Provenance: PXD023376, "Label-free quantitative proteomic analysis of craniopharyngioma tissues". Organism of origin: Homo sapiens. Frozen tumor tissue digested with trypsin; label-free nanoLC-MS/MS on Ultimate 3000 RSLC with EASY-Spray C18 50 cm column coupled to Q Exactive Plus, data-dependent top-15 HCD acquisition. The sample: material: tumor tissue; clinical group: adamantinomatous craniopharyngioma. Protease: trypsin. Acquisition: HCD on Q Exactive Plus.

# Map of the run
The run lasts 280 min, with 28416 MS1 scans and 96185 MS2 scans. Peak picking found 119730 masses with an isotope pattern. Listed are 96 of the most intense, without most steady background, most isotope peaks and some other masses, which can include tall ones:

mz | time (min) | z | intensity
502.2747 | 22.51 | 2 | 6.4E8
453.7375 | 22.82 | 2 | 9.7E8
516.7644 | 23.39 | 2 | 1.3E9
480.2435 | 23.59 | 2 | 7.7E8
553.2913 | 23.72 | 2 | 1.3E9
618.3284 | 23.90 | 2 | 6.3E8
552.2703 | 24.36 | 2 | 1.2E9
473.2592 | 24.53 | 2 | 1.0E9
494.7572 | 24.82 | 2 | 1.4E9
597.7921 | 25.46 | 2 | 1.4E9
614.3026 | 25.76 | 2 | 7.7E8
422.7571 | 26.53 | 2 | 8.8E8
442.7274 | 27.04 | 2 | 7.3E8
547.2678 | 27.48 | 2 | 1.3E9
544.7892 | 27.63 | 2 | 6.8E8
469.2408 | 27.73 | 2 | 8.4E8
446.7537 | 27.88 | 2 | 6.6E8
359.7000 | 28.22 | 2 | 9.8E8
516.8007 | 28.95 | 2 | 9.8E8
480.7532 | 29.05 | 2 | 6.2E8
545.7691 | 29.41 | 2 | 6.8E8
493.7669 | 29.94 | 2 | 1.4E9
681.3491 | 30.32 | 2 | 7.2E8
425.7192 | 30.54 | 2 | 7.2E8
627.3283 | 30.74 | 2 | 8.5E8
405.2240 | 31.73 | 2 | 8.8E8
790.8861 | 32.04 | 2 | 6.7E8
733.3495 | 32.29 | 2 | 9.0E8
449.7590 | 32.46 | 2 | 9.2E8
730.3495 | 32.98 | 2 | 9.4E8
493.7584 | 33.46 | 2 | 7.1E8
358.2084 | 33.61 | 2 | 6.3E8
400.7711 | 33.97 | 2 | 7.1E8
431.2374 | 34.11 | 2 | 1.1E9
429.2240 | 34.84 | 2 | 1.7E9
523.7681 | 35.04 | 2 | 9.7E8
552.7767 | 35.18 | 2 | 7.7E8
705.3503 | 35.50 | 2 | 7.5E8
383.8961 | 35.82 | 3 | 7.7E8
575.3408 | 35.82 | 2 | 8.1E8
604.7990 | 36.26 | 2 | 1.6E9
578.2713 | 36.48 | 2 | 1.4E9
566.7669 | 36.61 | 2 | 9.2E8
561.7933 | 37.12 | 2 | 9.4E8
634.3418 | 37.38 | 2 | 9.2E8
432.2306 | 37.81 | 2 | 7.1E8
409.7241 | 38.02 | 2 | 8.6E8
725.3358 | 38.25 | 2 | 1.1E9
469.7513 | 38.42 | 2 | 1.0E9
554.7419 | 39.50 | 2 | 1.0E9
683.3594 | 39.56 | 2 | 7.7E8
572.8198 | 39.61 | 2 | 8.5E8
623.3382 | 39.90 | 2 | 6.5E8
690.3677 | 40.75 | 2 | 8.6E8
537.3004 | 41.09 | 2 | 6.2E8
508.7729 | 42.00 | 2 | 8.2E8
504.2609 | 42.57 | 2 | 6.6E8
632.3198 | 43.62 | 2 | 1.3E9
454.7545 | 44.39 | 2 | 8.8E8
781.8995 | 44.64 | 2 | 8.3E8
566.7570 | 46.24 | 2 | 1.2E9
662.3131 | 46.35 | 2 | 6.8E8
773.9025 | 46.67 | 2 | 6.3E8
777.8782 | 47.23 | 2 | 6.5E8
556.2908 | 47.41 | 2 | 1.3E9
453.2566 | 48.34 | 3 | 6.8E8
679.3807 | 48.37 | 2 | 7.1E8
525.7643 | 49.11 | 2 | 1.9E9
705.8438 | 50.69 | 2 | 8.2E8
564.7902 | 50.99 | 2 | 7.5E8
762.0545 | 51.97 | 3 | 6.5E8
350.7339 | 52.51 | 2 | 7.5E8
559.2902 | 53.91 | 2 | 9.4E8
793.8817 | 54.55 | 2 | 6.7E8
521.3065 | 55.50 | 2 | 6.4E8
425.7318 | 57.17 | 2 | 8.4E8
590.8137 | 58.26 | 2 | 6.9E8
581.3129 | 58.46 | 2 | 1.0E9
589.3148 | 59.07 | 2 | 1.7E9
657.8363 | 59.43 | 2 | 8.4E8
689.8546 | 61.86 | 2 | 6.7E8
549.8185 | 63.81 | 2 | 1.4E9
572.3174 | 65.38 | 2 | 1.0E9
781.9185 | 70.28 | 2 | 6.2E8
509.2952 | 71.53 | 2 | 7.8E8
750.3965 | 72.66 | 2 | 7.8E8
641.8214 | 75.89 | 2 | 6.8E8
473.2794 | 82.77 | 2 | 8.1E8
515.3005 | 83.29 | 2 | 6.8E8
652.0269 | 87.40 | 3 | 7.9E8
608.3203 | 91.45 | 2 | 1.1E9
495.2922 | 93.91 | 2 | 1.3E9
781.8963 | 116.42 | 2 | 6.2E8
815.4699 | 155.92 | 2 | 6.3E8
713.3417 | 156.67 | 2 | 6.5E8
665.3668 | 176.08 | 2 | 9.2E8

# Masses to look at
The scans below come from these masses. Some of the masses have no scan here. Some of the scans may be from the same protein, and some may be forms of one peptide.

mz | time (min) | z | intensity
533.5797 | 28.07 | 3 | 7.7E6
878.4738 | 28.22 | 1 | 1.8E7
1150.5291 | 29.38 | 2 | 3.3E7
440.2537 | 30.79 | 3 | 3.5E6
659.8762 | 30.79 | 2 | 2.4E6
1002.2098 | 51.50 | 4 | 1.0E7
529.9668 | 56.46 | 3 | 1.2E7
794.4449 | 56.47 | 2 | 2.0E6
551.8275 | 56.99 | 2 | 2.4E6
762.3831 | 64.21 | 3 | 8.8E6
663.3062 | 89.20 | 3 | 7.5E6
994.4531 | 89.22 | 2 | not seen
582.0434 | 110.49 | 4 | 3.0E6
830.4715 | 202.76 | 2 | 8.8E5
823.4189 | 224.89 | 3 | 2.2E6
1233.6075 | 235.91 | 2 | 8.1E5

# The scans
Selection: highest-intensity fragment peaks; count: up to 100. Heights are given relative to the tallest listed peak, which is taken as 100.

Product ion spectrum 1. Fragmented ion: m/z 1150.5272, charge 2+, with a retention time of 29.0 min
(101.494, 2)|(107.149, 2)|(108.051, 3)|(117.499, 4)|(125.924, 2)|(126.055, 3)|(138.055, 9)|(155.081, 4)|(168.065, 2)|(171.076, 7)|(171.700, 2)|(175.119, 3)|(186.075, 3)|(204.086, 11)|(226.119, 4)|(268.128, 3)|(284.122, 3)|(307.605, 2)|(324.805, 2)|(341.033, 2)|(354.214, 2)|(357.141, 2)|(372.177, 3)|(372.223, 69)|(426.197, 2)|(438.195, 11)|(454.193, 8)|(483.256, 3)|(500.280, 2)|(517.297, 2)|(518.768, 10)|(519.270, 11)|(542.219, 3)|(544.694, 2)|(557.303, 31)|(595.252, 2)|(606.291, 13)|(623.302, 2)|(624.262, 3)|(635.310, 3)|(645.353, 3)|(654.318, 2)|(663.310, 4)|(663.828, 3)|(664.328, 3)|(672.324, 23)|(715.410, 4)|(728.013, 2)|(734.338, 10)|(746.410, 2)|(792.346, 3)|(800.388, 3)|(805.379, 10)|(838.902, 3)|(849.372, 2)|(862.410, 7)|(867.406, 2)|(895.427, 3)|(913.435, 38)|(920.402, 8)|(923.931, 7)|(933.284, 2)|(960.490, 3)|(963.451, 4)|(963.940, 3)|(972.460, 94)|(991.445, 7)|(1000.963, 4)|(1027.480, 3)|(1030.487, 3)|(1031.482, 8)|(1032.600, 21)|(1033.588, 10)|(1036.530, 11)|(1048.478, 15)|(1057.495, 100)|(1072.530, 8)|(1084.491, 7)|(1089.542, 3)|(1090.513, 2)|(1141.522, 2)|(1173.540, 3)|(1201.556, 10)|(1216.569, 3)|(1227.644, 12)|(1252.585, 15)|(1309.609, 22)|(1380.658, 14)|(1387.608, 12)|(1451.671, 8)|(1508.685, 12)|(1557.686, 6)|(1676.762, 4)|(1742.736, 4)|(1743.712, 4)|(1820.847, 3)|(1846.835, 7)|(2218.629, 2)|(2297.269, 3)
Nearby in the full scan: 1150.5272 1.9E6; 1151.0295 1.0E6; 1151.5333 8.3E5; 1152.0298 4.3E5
Fragment assignments: -
Ranking: not identified

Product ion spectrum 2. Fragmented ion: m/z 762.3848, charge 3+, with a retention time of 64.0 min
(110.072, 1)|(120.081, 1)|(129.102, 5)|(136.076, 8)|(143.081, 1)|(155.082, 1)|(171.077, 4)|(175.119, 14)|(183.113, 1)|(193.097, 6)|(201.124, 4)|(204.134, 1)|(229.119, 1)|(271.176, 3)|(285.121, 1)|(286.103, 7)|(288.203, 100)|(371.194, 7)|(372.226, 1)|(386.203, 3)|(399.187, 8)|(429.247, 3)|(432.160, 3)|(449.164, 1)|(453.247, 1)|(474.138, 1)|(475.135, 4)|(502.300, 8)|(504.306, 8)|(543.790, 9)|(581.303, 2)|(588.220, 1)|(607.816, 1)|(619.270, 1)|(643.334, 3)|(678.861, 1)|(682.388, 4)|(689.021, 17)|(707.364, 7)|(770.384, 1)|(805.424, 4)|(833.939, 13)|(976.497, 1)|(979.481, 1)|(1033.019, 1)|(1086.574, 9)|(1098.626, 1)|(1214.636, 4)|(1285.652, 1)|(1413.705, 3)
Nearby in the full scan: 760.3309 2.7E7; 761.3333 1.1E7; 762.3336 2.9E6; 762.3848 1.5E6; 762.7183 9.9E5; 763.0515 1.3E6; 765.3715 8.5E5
Fragment assignments:
- y1, 175.119
- y2, 288.203
- y8, 979.481
- y12^2, 770.384
- b2, 201.124
- y2-NH3, 271.176
- b2-H2O, 183.113
- VE internal, 229.119
- imm. H, 110.072
Ranking:
  TVEWLNMRSWC[+57.0215]SGHLHLR selected as M+3 (0.50)
Source protein: Patatin-like phospholipase domain-containing protein 6 (PNPLA6, Q8IY17), if the peptide is right

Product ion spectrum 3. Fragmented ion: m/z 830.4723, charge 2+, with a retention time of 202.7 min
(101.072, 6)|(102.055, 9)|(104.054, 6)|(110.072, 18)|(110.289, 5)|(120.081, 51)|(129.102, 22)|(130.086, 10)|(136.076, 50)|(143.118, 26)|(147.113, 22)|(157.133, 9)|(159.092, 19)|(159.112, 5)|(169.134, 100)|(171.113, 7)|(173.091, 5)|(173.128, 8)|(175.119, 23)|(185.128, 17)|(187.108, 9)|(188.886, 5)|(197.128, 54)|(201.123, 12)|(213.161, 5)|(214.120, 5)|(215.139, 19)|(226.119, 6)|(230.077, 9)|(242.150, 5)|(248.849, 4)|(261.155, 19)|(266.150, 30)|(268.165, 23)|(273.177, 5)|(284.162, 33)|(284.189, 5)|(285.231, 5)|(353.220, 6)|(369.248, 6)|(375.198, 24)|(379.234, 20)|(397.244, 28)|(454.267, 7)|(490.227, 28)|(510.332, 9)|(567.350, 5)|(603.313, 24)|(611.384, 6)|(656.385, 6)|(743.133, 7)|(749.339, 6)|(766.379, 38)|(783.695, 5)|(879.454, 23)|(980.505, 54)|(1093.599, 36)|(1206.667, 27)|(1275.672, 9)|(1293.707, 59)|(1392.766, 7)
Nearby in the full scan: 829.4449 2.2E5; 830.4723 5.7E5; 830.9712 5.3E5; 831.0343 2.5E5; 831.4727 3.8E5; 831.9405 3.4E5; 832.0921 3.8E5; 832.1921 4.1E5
Fragment assignments:
- y1, 147.113
- y2, 261.155
- y3, 375.198
- y4, 490.227
- y5, 603.313
- y6, 766.379
- y7, 879.454
- y8, 980.505
- y9, 1093.599
- y10, 1206.667
- y11, 1293.707
- y12, 1392.766
- b2, 171.113
- b3, 268.165
- b5, 454.267
- b6, 567.350
- y1-H2O, 129.102
- y1-NH3, 130.086
- y6-NH3, 749.339
- y11-H2O, 1275.672
- a2, 143.118
- VS-CO internal, 159.112
- PV-CO internal, 169.134
- SL-CO internal, 173.128
- VS internal, 187.108
- PV internal, 197.128
- SL internal, 201.123
- LT internal, 215.139
- DN internal, 230.077
- PVS-H2O internal, 266.150
- PVS internal, 284.162
- LPVS internal, 397.244
- PVSLL internal, 510.332
- imm. Y, 136.076
Ranking:
  GLPVSLLTLYLDNNK (0.99)
Source protein: Lumican (LUM, P51884)

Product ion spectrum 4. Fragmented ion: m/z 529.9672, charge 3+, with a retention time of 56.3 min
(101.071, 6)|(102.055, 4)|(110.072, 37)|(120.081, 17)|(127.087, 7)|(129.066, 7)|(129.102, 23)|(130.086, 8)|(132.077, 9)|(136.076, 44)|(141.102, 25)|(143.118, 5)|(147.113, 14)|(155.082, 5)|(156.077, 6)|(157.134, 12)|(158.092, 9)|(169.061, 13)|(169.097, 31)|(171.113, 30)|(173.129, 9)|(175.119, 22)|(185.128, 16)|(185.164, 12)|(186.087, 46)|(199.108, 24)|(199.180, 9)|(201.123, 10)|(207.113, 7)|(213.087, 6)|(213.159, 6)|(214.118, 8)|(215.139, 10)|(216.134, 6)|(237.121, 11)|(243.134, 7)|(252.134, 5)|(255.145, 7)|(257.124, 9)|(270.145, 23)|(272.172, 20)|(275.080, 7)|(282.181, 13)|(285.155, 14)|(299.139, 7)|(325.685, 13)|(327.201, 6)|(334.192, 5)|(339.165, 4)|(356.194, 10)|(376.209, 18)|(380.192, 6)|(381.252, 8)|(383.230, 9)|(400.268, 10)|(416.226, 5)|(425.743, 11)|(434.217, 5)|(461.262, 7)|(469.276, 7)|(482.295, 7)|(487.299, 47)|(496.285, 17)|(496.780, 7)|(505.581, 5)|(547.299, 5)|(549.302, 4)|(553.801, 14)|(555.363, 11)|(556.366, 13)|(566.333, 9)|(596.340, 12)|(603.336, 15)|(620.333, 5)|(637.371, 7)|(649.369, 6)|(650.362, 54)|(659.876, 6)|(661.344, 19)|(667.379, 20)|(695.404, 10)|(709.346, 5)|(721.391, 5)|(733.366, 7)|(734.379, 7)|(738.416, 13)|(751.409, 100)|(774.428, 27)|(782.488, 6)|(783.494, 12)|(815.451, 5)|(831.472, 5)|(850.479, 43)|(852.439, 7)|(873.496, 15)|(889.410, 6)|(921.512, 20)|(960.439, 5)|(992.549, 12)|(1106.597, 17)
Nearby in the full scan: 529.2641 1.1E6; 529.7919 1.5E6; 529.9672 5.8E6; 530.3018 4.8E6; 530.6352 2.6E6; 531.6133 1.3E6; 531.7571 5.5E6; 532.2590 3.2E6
Fragment assignments:
- y1, 175.119
- y2, 272.172
- y3, 400.268
- y4, 487.299
- y5, 650.362
- y5^2, 325.685
- y6, 751.409
- y6^2, 376.209
- y7, 850.479
- y7^2, 425.743
- y8, 921.512
- y8^2, 461.262
- y9, 992.549
- y9^2, 496.780
- y10, 1106.597
- y10^2, 553.801
- y11^2, 603.336
- y12^2, 659.876
- y14^3, 496.285
- b2, 199.108
- b3, 270.145
- b4, 383.230
- b5, 482.295
- b6, 596.340
- b7, 667.379
- b8, 738.416
- y1-NH3, 158.092
- y2-NH3, 255.145
- y6-NH3, 734.379
- b3-H2O, 252.134
- b7-H2O, 649.369
- b8-NH3, 721.391
- a2, 171.113
- PA-CO internal, 141.102
- AL-CO internal, 157.134
- PA internal, 169.097
- VT-CO internal, 173.129
- AL internal, 185.128
- LV-CO internal, 185.164
- NA internal, 186.087
- VT internal, 201.123
- LV internal, 213.159
- VN internal, 214.118
- SK internal, 216.134
- NAA internal, 257.124
- PAL internal, 282.181
- VNA internal, 285.155
- LVN internal, 327.201
- VNAA internal, 356.194
- PALV internal, 381.252
- PALVNA internal, 566.333
- imm. Y, 136.076
Ranking:
  TPALVNAAVTYSKPR (0.99)
Source protein: ATP synthase F(0) complex subunit g, mitochondrial (ATP5MG, O75964)

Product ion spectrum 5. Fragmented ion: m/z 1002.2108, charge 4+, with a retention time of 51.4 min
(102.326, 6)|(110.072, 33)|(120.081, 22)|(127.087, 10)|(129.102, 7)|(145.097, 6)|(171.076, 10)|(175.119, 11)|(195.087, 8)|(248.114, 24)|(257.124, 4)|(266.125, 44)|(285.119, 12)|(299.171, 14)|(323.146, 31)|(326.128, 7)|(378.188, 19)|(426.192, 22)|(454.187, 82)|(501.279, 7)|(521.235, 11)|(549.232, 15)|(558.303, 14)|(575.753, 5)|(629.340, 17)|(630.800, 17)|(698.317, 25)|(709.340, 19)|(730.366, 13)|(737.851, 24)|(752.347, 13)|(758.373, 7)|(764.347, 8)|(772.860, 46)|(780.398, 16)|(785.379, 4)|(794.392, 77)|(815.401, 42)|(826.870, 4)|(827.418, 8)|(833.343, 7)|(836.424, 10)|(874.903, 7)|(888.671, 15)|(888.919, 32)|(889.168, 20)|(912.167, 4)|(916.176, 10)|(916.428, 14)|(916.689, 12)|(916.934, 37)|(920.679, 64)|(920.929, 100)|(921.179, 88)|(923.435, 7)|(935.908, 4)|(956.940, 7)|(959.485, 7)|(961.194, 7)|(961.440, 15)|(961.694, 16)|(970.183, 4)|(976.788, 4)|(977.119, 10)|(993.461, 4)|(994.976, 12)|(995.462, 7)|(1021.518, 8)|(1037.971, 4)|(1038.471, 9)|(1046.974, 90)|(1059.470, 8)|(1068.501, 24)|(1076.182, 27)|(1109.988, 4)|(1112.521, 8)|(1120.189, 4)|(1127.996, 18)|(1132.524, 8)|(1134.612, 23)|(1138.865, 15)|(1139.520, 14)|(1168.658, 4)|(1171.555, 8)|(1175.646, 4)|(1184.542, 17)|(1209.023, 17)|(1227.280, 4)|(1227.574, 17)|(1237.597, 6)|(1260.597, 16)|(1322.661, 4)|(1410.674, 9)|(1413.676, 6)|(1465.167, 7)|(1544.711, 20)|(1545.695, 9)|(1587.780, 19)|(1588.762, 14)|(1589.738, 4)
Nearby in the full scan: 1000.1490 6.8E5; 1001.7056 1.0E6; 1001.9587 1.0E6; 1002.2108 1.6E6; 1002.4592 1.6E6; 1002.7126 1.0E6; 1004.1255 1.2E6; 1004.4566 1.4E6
Fragment assignments: -
Ranking: no confident match

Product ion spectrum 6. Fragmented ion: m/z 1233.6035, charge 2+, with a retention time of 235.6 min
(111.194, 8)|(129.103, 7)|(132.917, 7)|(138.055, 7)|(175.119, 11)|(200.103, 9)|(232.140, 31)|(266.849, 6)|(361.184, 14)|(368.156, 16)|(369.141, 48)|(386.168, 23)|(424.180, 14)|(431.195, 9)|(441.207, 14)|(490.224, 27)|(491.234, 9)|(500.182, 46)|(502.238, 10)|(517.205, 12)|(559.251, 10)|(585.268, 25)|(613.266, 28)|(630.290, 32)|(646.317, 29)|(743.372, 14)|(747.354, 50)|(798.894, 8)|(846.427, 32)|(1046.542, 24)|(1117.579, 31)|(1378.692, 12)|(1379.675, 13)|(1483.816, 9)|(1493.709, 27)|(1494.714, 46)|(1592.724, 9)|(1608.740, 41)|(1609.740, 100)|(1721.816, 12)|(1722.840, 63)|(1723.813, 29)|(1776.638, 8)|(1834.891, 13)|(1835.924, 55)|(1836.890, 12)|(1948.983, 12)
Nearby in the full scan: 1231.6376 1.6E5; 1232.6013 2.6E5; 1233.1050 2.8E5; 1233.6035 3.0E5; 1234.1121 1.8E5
Fragment assignments: -
Ranking: no confident match

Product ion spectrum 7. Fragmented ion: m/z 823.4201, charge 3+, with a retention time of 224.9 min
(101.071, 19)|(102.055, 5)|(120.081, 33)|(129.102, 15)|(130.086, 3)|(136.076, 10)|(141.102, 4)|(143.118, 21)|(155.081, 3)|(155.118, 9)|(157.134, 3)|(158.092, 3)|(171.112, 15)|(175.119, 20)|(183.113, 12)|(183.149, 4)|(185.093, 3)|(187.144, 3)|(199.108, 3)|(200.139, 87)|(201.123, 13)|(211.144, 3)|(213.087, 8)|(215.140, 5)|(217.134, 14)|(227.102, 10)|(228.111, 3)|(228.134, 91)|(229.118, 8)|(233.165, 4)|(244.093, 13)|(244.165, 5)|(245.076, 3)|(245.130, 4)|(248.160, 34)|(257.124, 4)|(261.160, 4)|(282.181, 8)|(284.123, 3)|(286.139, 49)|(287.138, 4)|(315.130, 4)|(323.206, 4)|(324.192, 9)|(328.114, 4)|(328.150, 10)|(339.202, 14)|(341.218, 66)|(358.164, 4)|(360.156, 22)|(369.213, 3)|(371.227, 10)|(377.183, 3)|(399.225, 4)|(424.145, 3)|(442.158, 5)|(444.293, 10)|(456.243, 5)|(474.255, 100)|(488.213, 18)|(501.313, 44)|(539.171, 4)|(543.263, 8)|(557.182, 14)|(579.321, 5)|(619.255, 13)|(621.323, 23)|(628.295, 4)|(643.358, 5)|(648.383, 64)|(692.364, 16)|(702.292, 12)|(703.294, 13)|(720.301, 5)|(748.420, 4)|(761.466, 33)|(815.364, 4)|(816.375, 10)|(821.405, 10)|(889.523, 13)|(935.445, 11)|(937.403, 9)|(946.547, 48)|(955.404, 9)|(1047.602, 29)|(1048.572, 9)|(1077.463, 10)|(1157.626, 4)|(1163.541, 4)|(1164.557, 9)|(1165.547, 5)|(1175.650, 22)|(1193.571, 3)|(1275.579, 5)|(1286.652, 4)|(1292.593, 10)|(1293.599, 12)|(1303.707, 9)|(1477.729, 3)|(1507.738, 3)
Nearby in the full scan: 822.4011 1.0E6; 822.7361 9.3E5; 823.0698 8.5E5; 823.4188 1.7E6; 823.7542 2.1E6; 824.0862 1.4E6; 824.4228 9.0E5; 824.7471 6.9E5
Fragment assignments:
- y1, 175.119
- y4, 444.293
- y5, 501.313
- y6, 648.383
- y7, 761.466
- y8, 889.523
- y9, 946.547
- y10, 1047.602
- y11, 1175.650
- y12, 1303.707
- b2, 171.112
- b3, 286.139
- b4, 399.225
- b7, 628.295
- b10, 955.404
- b12, 1165.547
- b13, 1293.599
- y1-NH3, 158.092
- y11-H2O, 1157.626
- y11-H2O^2, 579.321
- y12-H2O^2, 643.358
- y14-H2O^2, 748.420
- b10-H2O, 937.403
- b13-H2O, 1275.579
- a2, 143.118
- a4, 371.227
- GGL internal, 228.134
- QTG internal, 287.138
- PDD internal, 328.114
- PLQ internal, 339.202
- imm. Q, 101.071
- imm. F, 120.081
Ranking:
  GLDLN[+0.9840]GGPDDPLQQTGQLFGGLVR (0.95)
Source protein: Band 3 anion transport protein (SLC4A1, P02730)

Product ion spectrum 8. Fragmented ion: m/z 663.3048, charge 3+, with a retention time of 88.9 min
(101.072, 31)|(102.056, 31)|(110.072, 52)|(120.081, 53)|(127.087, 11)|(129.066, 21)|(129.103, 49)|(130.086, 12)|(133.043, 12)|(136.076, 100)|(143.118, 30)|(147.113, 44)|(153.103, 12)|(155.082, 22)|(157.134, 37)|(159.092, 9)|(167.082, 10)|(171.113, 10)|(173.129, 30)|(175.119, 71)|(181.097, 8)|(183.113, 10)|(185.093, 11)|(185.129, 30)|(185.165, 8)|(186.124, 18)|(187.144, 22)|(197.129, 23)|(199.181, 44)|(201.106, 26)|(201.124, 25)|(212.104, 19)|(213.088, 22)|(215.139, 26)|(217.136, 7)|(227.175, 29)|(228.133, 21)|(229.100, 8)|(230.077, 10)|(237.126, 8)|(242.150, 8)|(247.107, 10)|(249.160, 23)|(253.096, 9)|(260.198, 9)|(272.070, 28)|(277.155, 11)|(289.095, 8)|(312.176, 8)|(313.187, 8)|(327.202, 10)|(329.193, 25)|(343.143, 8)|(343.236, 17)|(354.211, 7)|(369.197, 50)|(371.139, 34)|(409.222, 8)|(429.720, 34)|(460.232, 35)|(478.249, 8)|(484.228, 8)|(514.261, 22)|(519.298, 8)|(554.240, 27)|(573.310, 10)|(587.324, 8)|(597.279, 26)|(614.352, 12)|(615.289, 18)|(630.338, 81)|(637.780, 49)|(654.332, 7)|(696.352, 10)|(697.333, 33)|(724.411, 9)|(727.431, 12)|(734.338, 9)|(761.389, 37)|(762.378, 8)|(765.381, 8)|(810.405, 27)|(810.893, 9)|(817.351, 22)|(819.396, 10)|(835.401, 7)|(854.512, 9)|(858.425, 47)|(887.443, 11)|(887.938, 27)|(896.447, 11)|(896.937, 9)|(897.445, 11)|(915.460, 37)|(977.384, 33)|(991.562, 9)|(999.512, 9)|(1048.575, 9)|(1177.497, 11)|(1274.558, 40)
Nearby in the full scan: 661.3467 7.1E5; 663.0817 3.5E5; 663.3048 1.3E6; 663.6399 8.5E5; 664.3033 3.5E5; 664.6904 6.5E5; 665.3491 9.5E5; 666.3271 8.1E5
Fragment assignments:
- y1, 147.113
- y4, 514.261
- y7, 817.351
- y8, 977.384
- y10, 1177.497
- y11, 1274.558
- y11^2, 637.780
- b2, 289.095
- b5, 615.289
- y1-H2O, 129.103
- y1-NH3, 130.086
- b2-NH3, 272.070
- b3-NH3, 371.139
- b4-NH3, 484.228
- b5-H2O, 597.279
- b6-H2O, 696.352
- b6-NH3, 697.333
- a1, 101.072
- VIN internal, 327.202
- imm. E, 102.056
- imm. H, 110.072
- imm. C(cam), 133.043
Ranking:
  QC[+57.0215]VINVPSLC[+57.0215]GMDHTEK (0.99)
Source protein: Protein kinase C alpha type (PRKCA, P17252)

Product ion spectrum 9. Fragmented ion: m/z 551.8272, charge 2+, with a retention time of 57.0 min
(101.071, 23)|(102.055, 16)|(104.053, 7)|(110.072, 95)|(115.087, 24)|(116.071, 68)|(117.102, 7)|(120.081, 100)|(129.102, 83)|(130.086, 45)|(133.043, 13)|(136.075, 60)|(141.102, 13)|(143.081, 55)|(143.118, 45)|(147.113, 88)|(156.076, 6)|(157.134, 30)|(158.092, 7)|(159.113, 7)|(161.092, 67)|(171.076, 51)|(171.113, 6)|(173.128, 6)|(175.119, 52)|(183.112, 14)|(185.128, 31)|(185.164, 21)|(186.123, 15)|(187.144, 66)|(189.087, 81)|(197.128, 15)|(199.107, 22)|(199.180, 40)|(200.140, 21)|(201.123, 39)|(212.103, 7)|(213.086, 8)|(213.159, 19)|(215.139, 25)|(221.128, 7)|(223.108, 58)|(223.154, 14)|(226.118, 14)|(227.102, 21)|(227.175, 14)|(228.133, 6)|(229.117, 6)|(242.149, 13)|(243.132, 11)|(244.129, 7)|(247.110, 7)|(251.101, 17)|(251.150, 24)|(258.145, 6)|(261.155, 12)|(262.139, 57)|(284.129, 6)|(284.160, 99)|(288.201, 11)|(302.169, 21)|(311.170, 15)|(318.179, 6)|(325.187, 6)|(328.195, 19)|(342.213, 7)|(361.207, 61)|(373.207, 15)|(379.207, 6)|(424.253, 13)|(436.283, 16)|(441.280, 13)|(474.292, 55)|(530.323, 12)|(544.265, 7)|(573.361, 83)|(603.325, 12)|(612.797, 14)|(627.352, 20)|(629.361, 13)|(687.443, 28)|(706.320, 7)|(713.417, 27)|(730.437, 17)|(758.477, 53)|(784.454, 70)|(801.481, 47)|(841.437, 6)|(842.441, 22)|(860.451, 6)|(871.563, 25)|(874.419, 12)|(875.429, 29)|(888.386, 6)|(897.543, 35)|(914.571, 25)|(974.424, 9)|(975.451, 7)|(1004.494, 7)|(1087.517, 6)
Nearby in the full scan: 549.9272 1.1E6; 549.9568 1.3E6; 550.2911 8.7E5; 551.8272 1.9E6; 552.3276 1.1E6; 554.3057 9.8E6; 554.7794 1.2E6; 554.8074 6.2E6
Fragment assignments:
- y1, 147.113
- y2, 262.139
- y3, 361.207
- y4, 474.292
- y5, 573.361
- y6, 730.437
- y7, 801.481
- y8, 914.571
- b2, 189.087
- b3, 302.169
- b4, 373.207
- b6, 629.361
- y1-H2O, 129.102
- y1-NH3, 130.086
- y2-H2O, 244.129
- y6-NH3, 713.417
- y7-NH3, 784.454
- y8-NH3, 897.543
- b2-H2O, 171.076
- b3-H2O, 284.160
- a2, 161.092
- AR[+0.9840]V internal, 328.195
- LAR[+0.9840] internal, 342.213
- LAR[+0.9840]V internal, 441.280
Ranking:
  STLAR[+0.9840]VIVDK (0.90)
Source protein: 2',3'-cyclic-nucleotide 3'-phosphodiesterase (CNP, P09543)

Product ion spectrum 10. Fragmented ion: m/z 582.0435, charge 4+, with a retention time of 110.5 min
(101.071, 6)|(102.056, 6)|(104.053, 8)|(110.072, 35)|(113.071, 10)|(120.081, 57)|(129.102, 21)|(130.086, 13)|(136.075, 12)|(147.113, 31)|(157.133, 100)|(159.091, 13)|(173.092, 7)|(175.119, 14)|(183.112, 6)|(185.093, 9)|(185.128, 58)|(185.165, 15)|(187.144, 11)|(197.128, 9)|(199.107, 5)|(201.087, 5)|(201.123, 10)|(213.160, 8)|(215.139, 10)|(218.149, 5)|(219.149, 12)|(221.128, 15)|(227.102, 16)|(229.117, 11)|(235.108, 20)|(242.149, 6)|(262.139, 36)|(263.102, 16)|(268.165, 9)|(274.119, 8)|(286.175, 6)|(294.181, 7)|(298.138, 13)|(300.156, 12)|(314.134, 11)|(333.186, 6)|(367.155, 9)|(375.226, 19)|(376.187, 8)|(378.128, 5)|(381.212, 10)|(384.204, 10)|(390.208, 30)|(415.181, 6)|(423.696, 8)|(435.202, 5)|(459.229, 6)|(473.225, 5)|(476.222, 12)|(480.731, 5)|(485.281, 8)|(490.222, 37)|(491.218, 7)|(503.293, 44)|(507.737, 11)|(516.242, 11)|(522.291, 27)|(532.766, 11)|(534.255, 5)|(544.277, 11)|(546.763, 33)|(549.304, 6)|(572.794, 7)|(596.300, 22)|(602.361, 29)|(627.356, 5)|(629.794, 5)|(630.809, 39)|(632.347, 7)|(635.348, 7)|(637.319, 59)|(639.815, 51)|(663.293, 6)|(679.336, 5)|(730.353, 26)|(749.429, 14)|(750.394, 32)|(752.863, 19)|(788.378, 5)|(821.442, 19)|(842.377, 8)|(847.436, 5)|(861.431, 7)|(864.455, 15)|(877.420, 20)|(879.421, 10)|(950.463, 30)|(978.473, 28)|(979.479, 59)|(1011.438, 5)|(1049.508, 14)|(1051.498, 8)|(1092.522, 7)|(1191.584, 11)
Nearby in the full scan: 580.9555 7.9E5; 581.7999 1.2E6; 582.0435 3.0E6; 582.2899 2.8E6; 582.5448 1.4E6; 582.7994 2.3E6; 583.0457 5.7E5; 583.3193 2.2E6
Fragment assignments:
- y1, 147.113
- y2, 262.139
- y3, 375.226
- y4, 522.291
- y5, 637.319
- y6, 750.394
- y7, 821.442
- b3, 384.204
- b7, 842.377
- b8^2, 490.222
- b9, 1092.522
- b9^2, 546.763
- b10, 1191.584
- b10^2, 596.300
- b11^2, 639.815
- b12^3, 459.229
- b13^2, 752.863
- b14^2, 788.378
- y1-H2O, 129.102
- y1-NH3, 130.086
- b11-H2O^2, 630.809
- b12-H2O^2, 679.336
- a2, 219.149
- PEA internal, 298.138
- SPE internal, 314.134
- LDF internal, 376.187
- imm. Q, 101.071
- imm. E, 102.056
- imm. H, 110.072
- imm. F, 120.081
Ranking:
  FVHSENQHLVSPEALDFLDK (0.99)
Source protein: Casein kinase II subunit alpha (CSNK2A1, P68400) (or a close relative)
Probable second peptide in the scan: ALDDFVLGSAR (2+), giving y1 175.119, b2 185.128, b3 300.156, y3 333.186, y4 390.208, b4 415.181, y5 503.293, y6 602.361, y7 749.429, y8 864.455, y9 979.479

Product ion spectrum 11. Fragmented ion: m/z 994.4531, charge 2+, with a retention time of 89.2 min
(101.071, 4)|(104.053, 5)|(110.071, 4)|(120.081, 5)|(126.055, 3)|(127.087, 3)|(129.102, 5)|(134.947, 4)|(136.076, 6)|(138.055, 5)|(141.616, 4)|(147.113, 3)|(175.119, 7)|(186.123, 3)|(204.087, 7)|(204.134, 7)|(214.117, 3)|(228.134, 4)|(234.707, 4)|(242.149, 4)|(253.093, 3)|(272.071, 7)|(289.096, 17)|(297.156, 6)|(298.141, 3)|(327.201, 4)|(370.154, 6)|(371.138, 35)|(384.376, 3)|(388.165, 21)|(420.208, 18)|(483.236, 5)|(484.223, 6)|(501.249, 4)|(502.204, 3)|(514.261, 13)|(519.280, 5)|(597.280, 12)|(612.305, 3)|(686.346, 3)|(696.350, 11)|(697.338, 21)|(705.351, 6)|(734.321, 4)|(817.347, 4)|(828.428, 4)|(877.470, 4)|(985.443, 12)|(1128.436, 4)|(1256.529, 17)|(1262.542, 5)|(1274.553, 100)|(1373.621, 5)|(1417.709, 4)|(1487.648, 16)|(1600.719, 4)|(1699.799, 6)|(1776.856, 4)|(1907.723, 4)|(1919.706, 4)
Same neutral mass as scan 8, at another charge and at about the same time. Shared peaks include that scan's b2, y1, y4, y7 and y11.
Fragment assignments:
- y1, 147.113
- y4, 514.261
- y7, 817.347
- y11, 1274.553
- y12, 1373.621
- y13, 1487.648
- y14, 1600.719
- y15, 1699.799
- b2, 289.096
- b3, 388.165
- b4, 501.249
- y1-H2O, 129.102
- y11-H2O, 1256.529
- b2-NH3, 272.071
- b3-H2O, 370.154
- b3-NH3, 371.138
- b4-H2O, 483.236
- b4-NH3, 484.223
- b5-H2O, 597.280
- b6-H2O, 696.350
- b6-NH3, 697.338
- a1, 101.071
- precursor-H2O^2, 985.443
- NV-CO internal, 186.123
- NV internal, 214.117
- IN internal, 228.134
- DH internal, 253.093
- VIN internal, 327.201
- imm. M, 104.053
- imm. H, 110.071
Ranking:
  QC[+57.0215]VINVPSLC[+57.0215]GMDHTEK (0.99)
Source protein: Protein kinase C alpha type (PRKCA, P17252)

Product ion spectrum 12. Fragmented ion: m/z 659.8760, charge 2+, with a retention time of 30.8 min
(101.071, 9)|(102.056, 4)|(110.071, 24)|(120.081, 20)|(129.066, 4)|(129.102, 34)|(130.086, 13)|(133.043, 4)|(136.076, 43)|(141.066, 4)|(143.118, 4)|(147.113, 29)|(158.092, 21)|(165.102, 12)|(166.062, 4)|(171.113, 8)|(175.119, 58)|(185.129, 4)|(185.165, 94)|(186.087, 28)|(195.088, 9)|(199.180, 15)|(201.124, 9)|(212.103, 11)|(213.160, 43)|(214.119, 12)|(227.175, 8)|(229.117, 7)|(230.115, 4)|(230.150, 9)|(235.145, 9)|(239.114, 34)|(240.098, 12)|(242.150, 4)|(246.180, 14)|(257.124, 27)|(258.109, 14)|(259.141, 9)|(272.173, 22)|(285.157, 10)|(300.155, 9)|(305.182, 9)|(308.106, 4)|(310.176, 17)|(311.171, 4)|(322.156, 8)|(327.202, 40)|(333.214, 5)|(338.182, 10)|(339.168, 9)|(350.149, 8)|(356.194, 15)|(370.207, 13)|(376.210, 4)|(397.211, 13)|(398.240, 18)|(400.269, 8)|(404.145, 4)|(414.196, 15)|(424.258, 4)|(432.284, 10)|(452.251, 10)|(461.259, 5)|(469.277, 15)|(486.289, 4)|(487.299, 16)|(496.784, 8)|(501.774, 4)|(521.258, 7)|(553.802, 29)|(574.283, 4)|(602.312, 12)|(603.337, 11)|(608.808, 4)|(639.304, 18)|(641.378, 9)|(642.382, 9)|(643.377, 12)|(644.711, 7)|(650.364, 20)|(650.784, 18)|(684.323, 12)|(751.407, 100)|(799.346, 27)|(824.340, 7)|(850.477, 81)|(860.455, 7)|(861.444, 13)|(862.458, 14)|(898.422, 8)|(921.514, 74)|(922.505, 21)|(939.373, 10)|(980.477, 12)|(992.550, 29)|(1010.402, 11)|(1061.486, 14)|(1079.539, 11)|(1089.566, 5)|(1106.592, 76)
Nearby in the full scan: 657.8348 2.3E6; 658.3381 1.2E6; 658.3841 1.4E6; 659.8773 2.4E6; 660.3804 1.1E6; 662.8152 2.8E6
Relative to scan 4, the neutral mass is about 269.14 Da lighter. Recurring here: that scan's y7, y8, y8^2, y9, y9^2, y10, y10^2 and y11^2. Shifted by that mass: scan 4's b5 to 213.160 (b2 here), b6 to 327.202 (b3 here), b7 to 398.240 (b4 here), b8 to 469.277 (b5 here).
Fragment assignments:
- y1, 175.119
- y2, 272.173
- y3, 400.269
- y4, 487.299
- y5, 650.364
- y6, 751.407
- y6^2, 376.210
- y7, 850.477
- y8, 921.514
- y8^2, 461.259
- y9, 992.550
- y9^2, 496.784
- y10, 1106.592
- y10^2, 553.802
- y11^2, 603.337
- b2, 213.160
- b3, 327.202
- b4, 398.240
- b5, 469.277
- y1-NH3, 158.092
- y10-NH3, 1089.566
- b3-NH3, 310.176
- b5-NH3, 452.251
- a2, 185.165
- AV-CO internal, 143.118
- AV internal, 171.113
- NA internal, 186.087
- VT internal, 201.124
- VN internal, 214.119
- AAV internal, 242.150
- NAA internal, 257.124
- VNA internal, 285.157
- VNAA internal, 356.194
- imm. Y, 136.076
Ranking:
  LVNAAVTYSKPR (0.99)
Source protein: ATP synthase F(0) complex subunit g, mitochondrial (ATP5MG, O75964)

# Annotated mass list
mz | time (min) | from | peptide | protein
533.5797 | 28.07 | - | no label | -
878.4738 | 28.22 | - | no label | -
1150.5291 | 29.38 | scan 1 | no label | -
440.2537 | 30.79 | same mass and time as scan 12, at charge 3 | LVNAAVTYSKPR | ATP5MG
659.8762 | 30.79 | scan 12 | LVNAAVTYSKPR | ATP5MG
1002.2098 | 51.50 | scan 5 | no label | -
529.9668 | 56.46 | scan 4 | TPALVNAAVTYSKPR | ATP5MG
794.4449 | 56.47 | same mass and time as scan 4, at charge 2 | TPALVNAAVTYSKPR | ATP5MG
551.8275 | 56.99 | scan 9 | STLAR[+0.9840]VIVDK | CNP
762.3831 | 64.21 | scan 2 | TVEWLNMRSWC[+57.0215]SGHLHLR selected as M+3 (only a guess) | PNPLA6, if the peptide is right
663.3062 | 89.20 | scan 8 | QC[+57.0215]VINVPSLC[+57.0215]GMDHTEK | PRKCA
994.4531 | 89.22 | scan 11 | QC[+57.0215]VINVPSLC[+57.0215]GMDHTEK | PRKCA
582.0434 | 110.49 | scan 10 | FVHSENQHLVSPEALDFLDK | CSNK2A1 (or a close relative)
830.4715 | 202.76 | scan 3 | GLPVSLLTLYLDNNK | LUM
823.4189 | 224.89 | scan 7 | GLDLN[+0.9840]GGPDDPLQQTGQLFGGLVR | SLC4A1
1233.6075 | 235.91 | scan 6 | no label | -

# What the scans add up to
- Scans 4 and 12: 2 peptides of ATP synthase F(0) complex subunit g, mitochondrial (ATP5MG, O75964). These scans cover residues 12-26 of its 103 residues.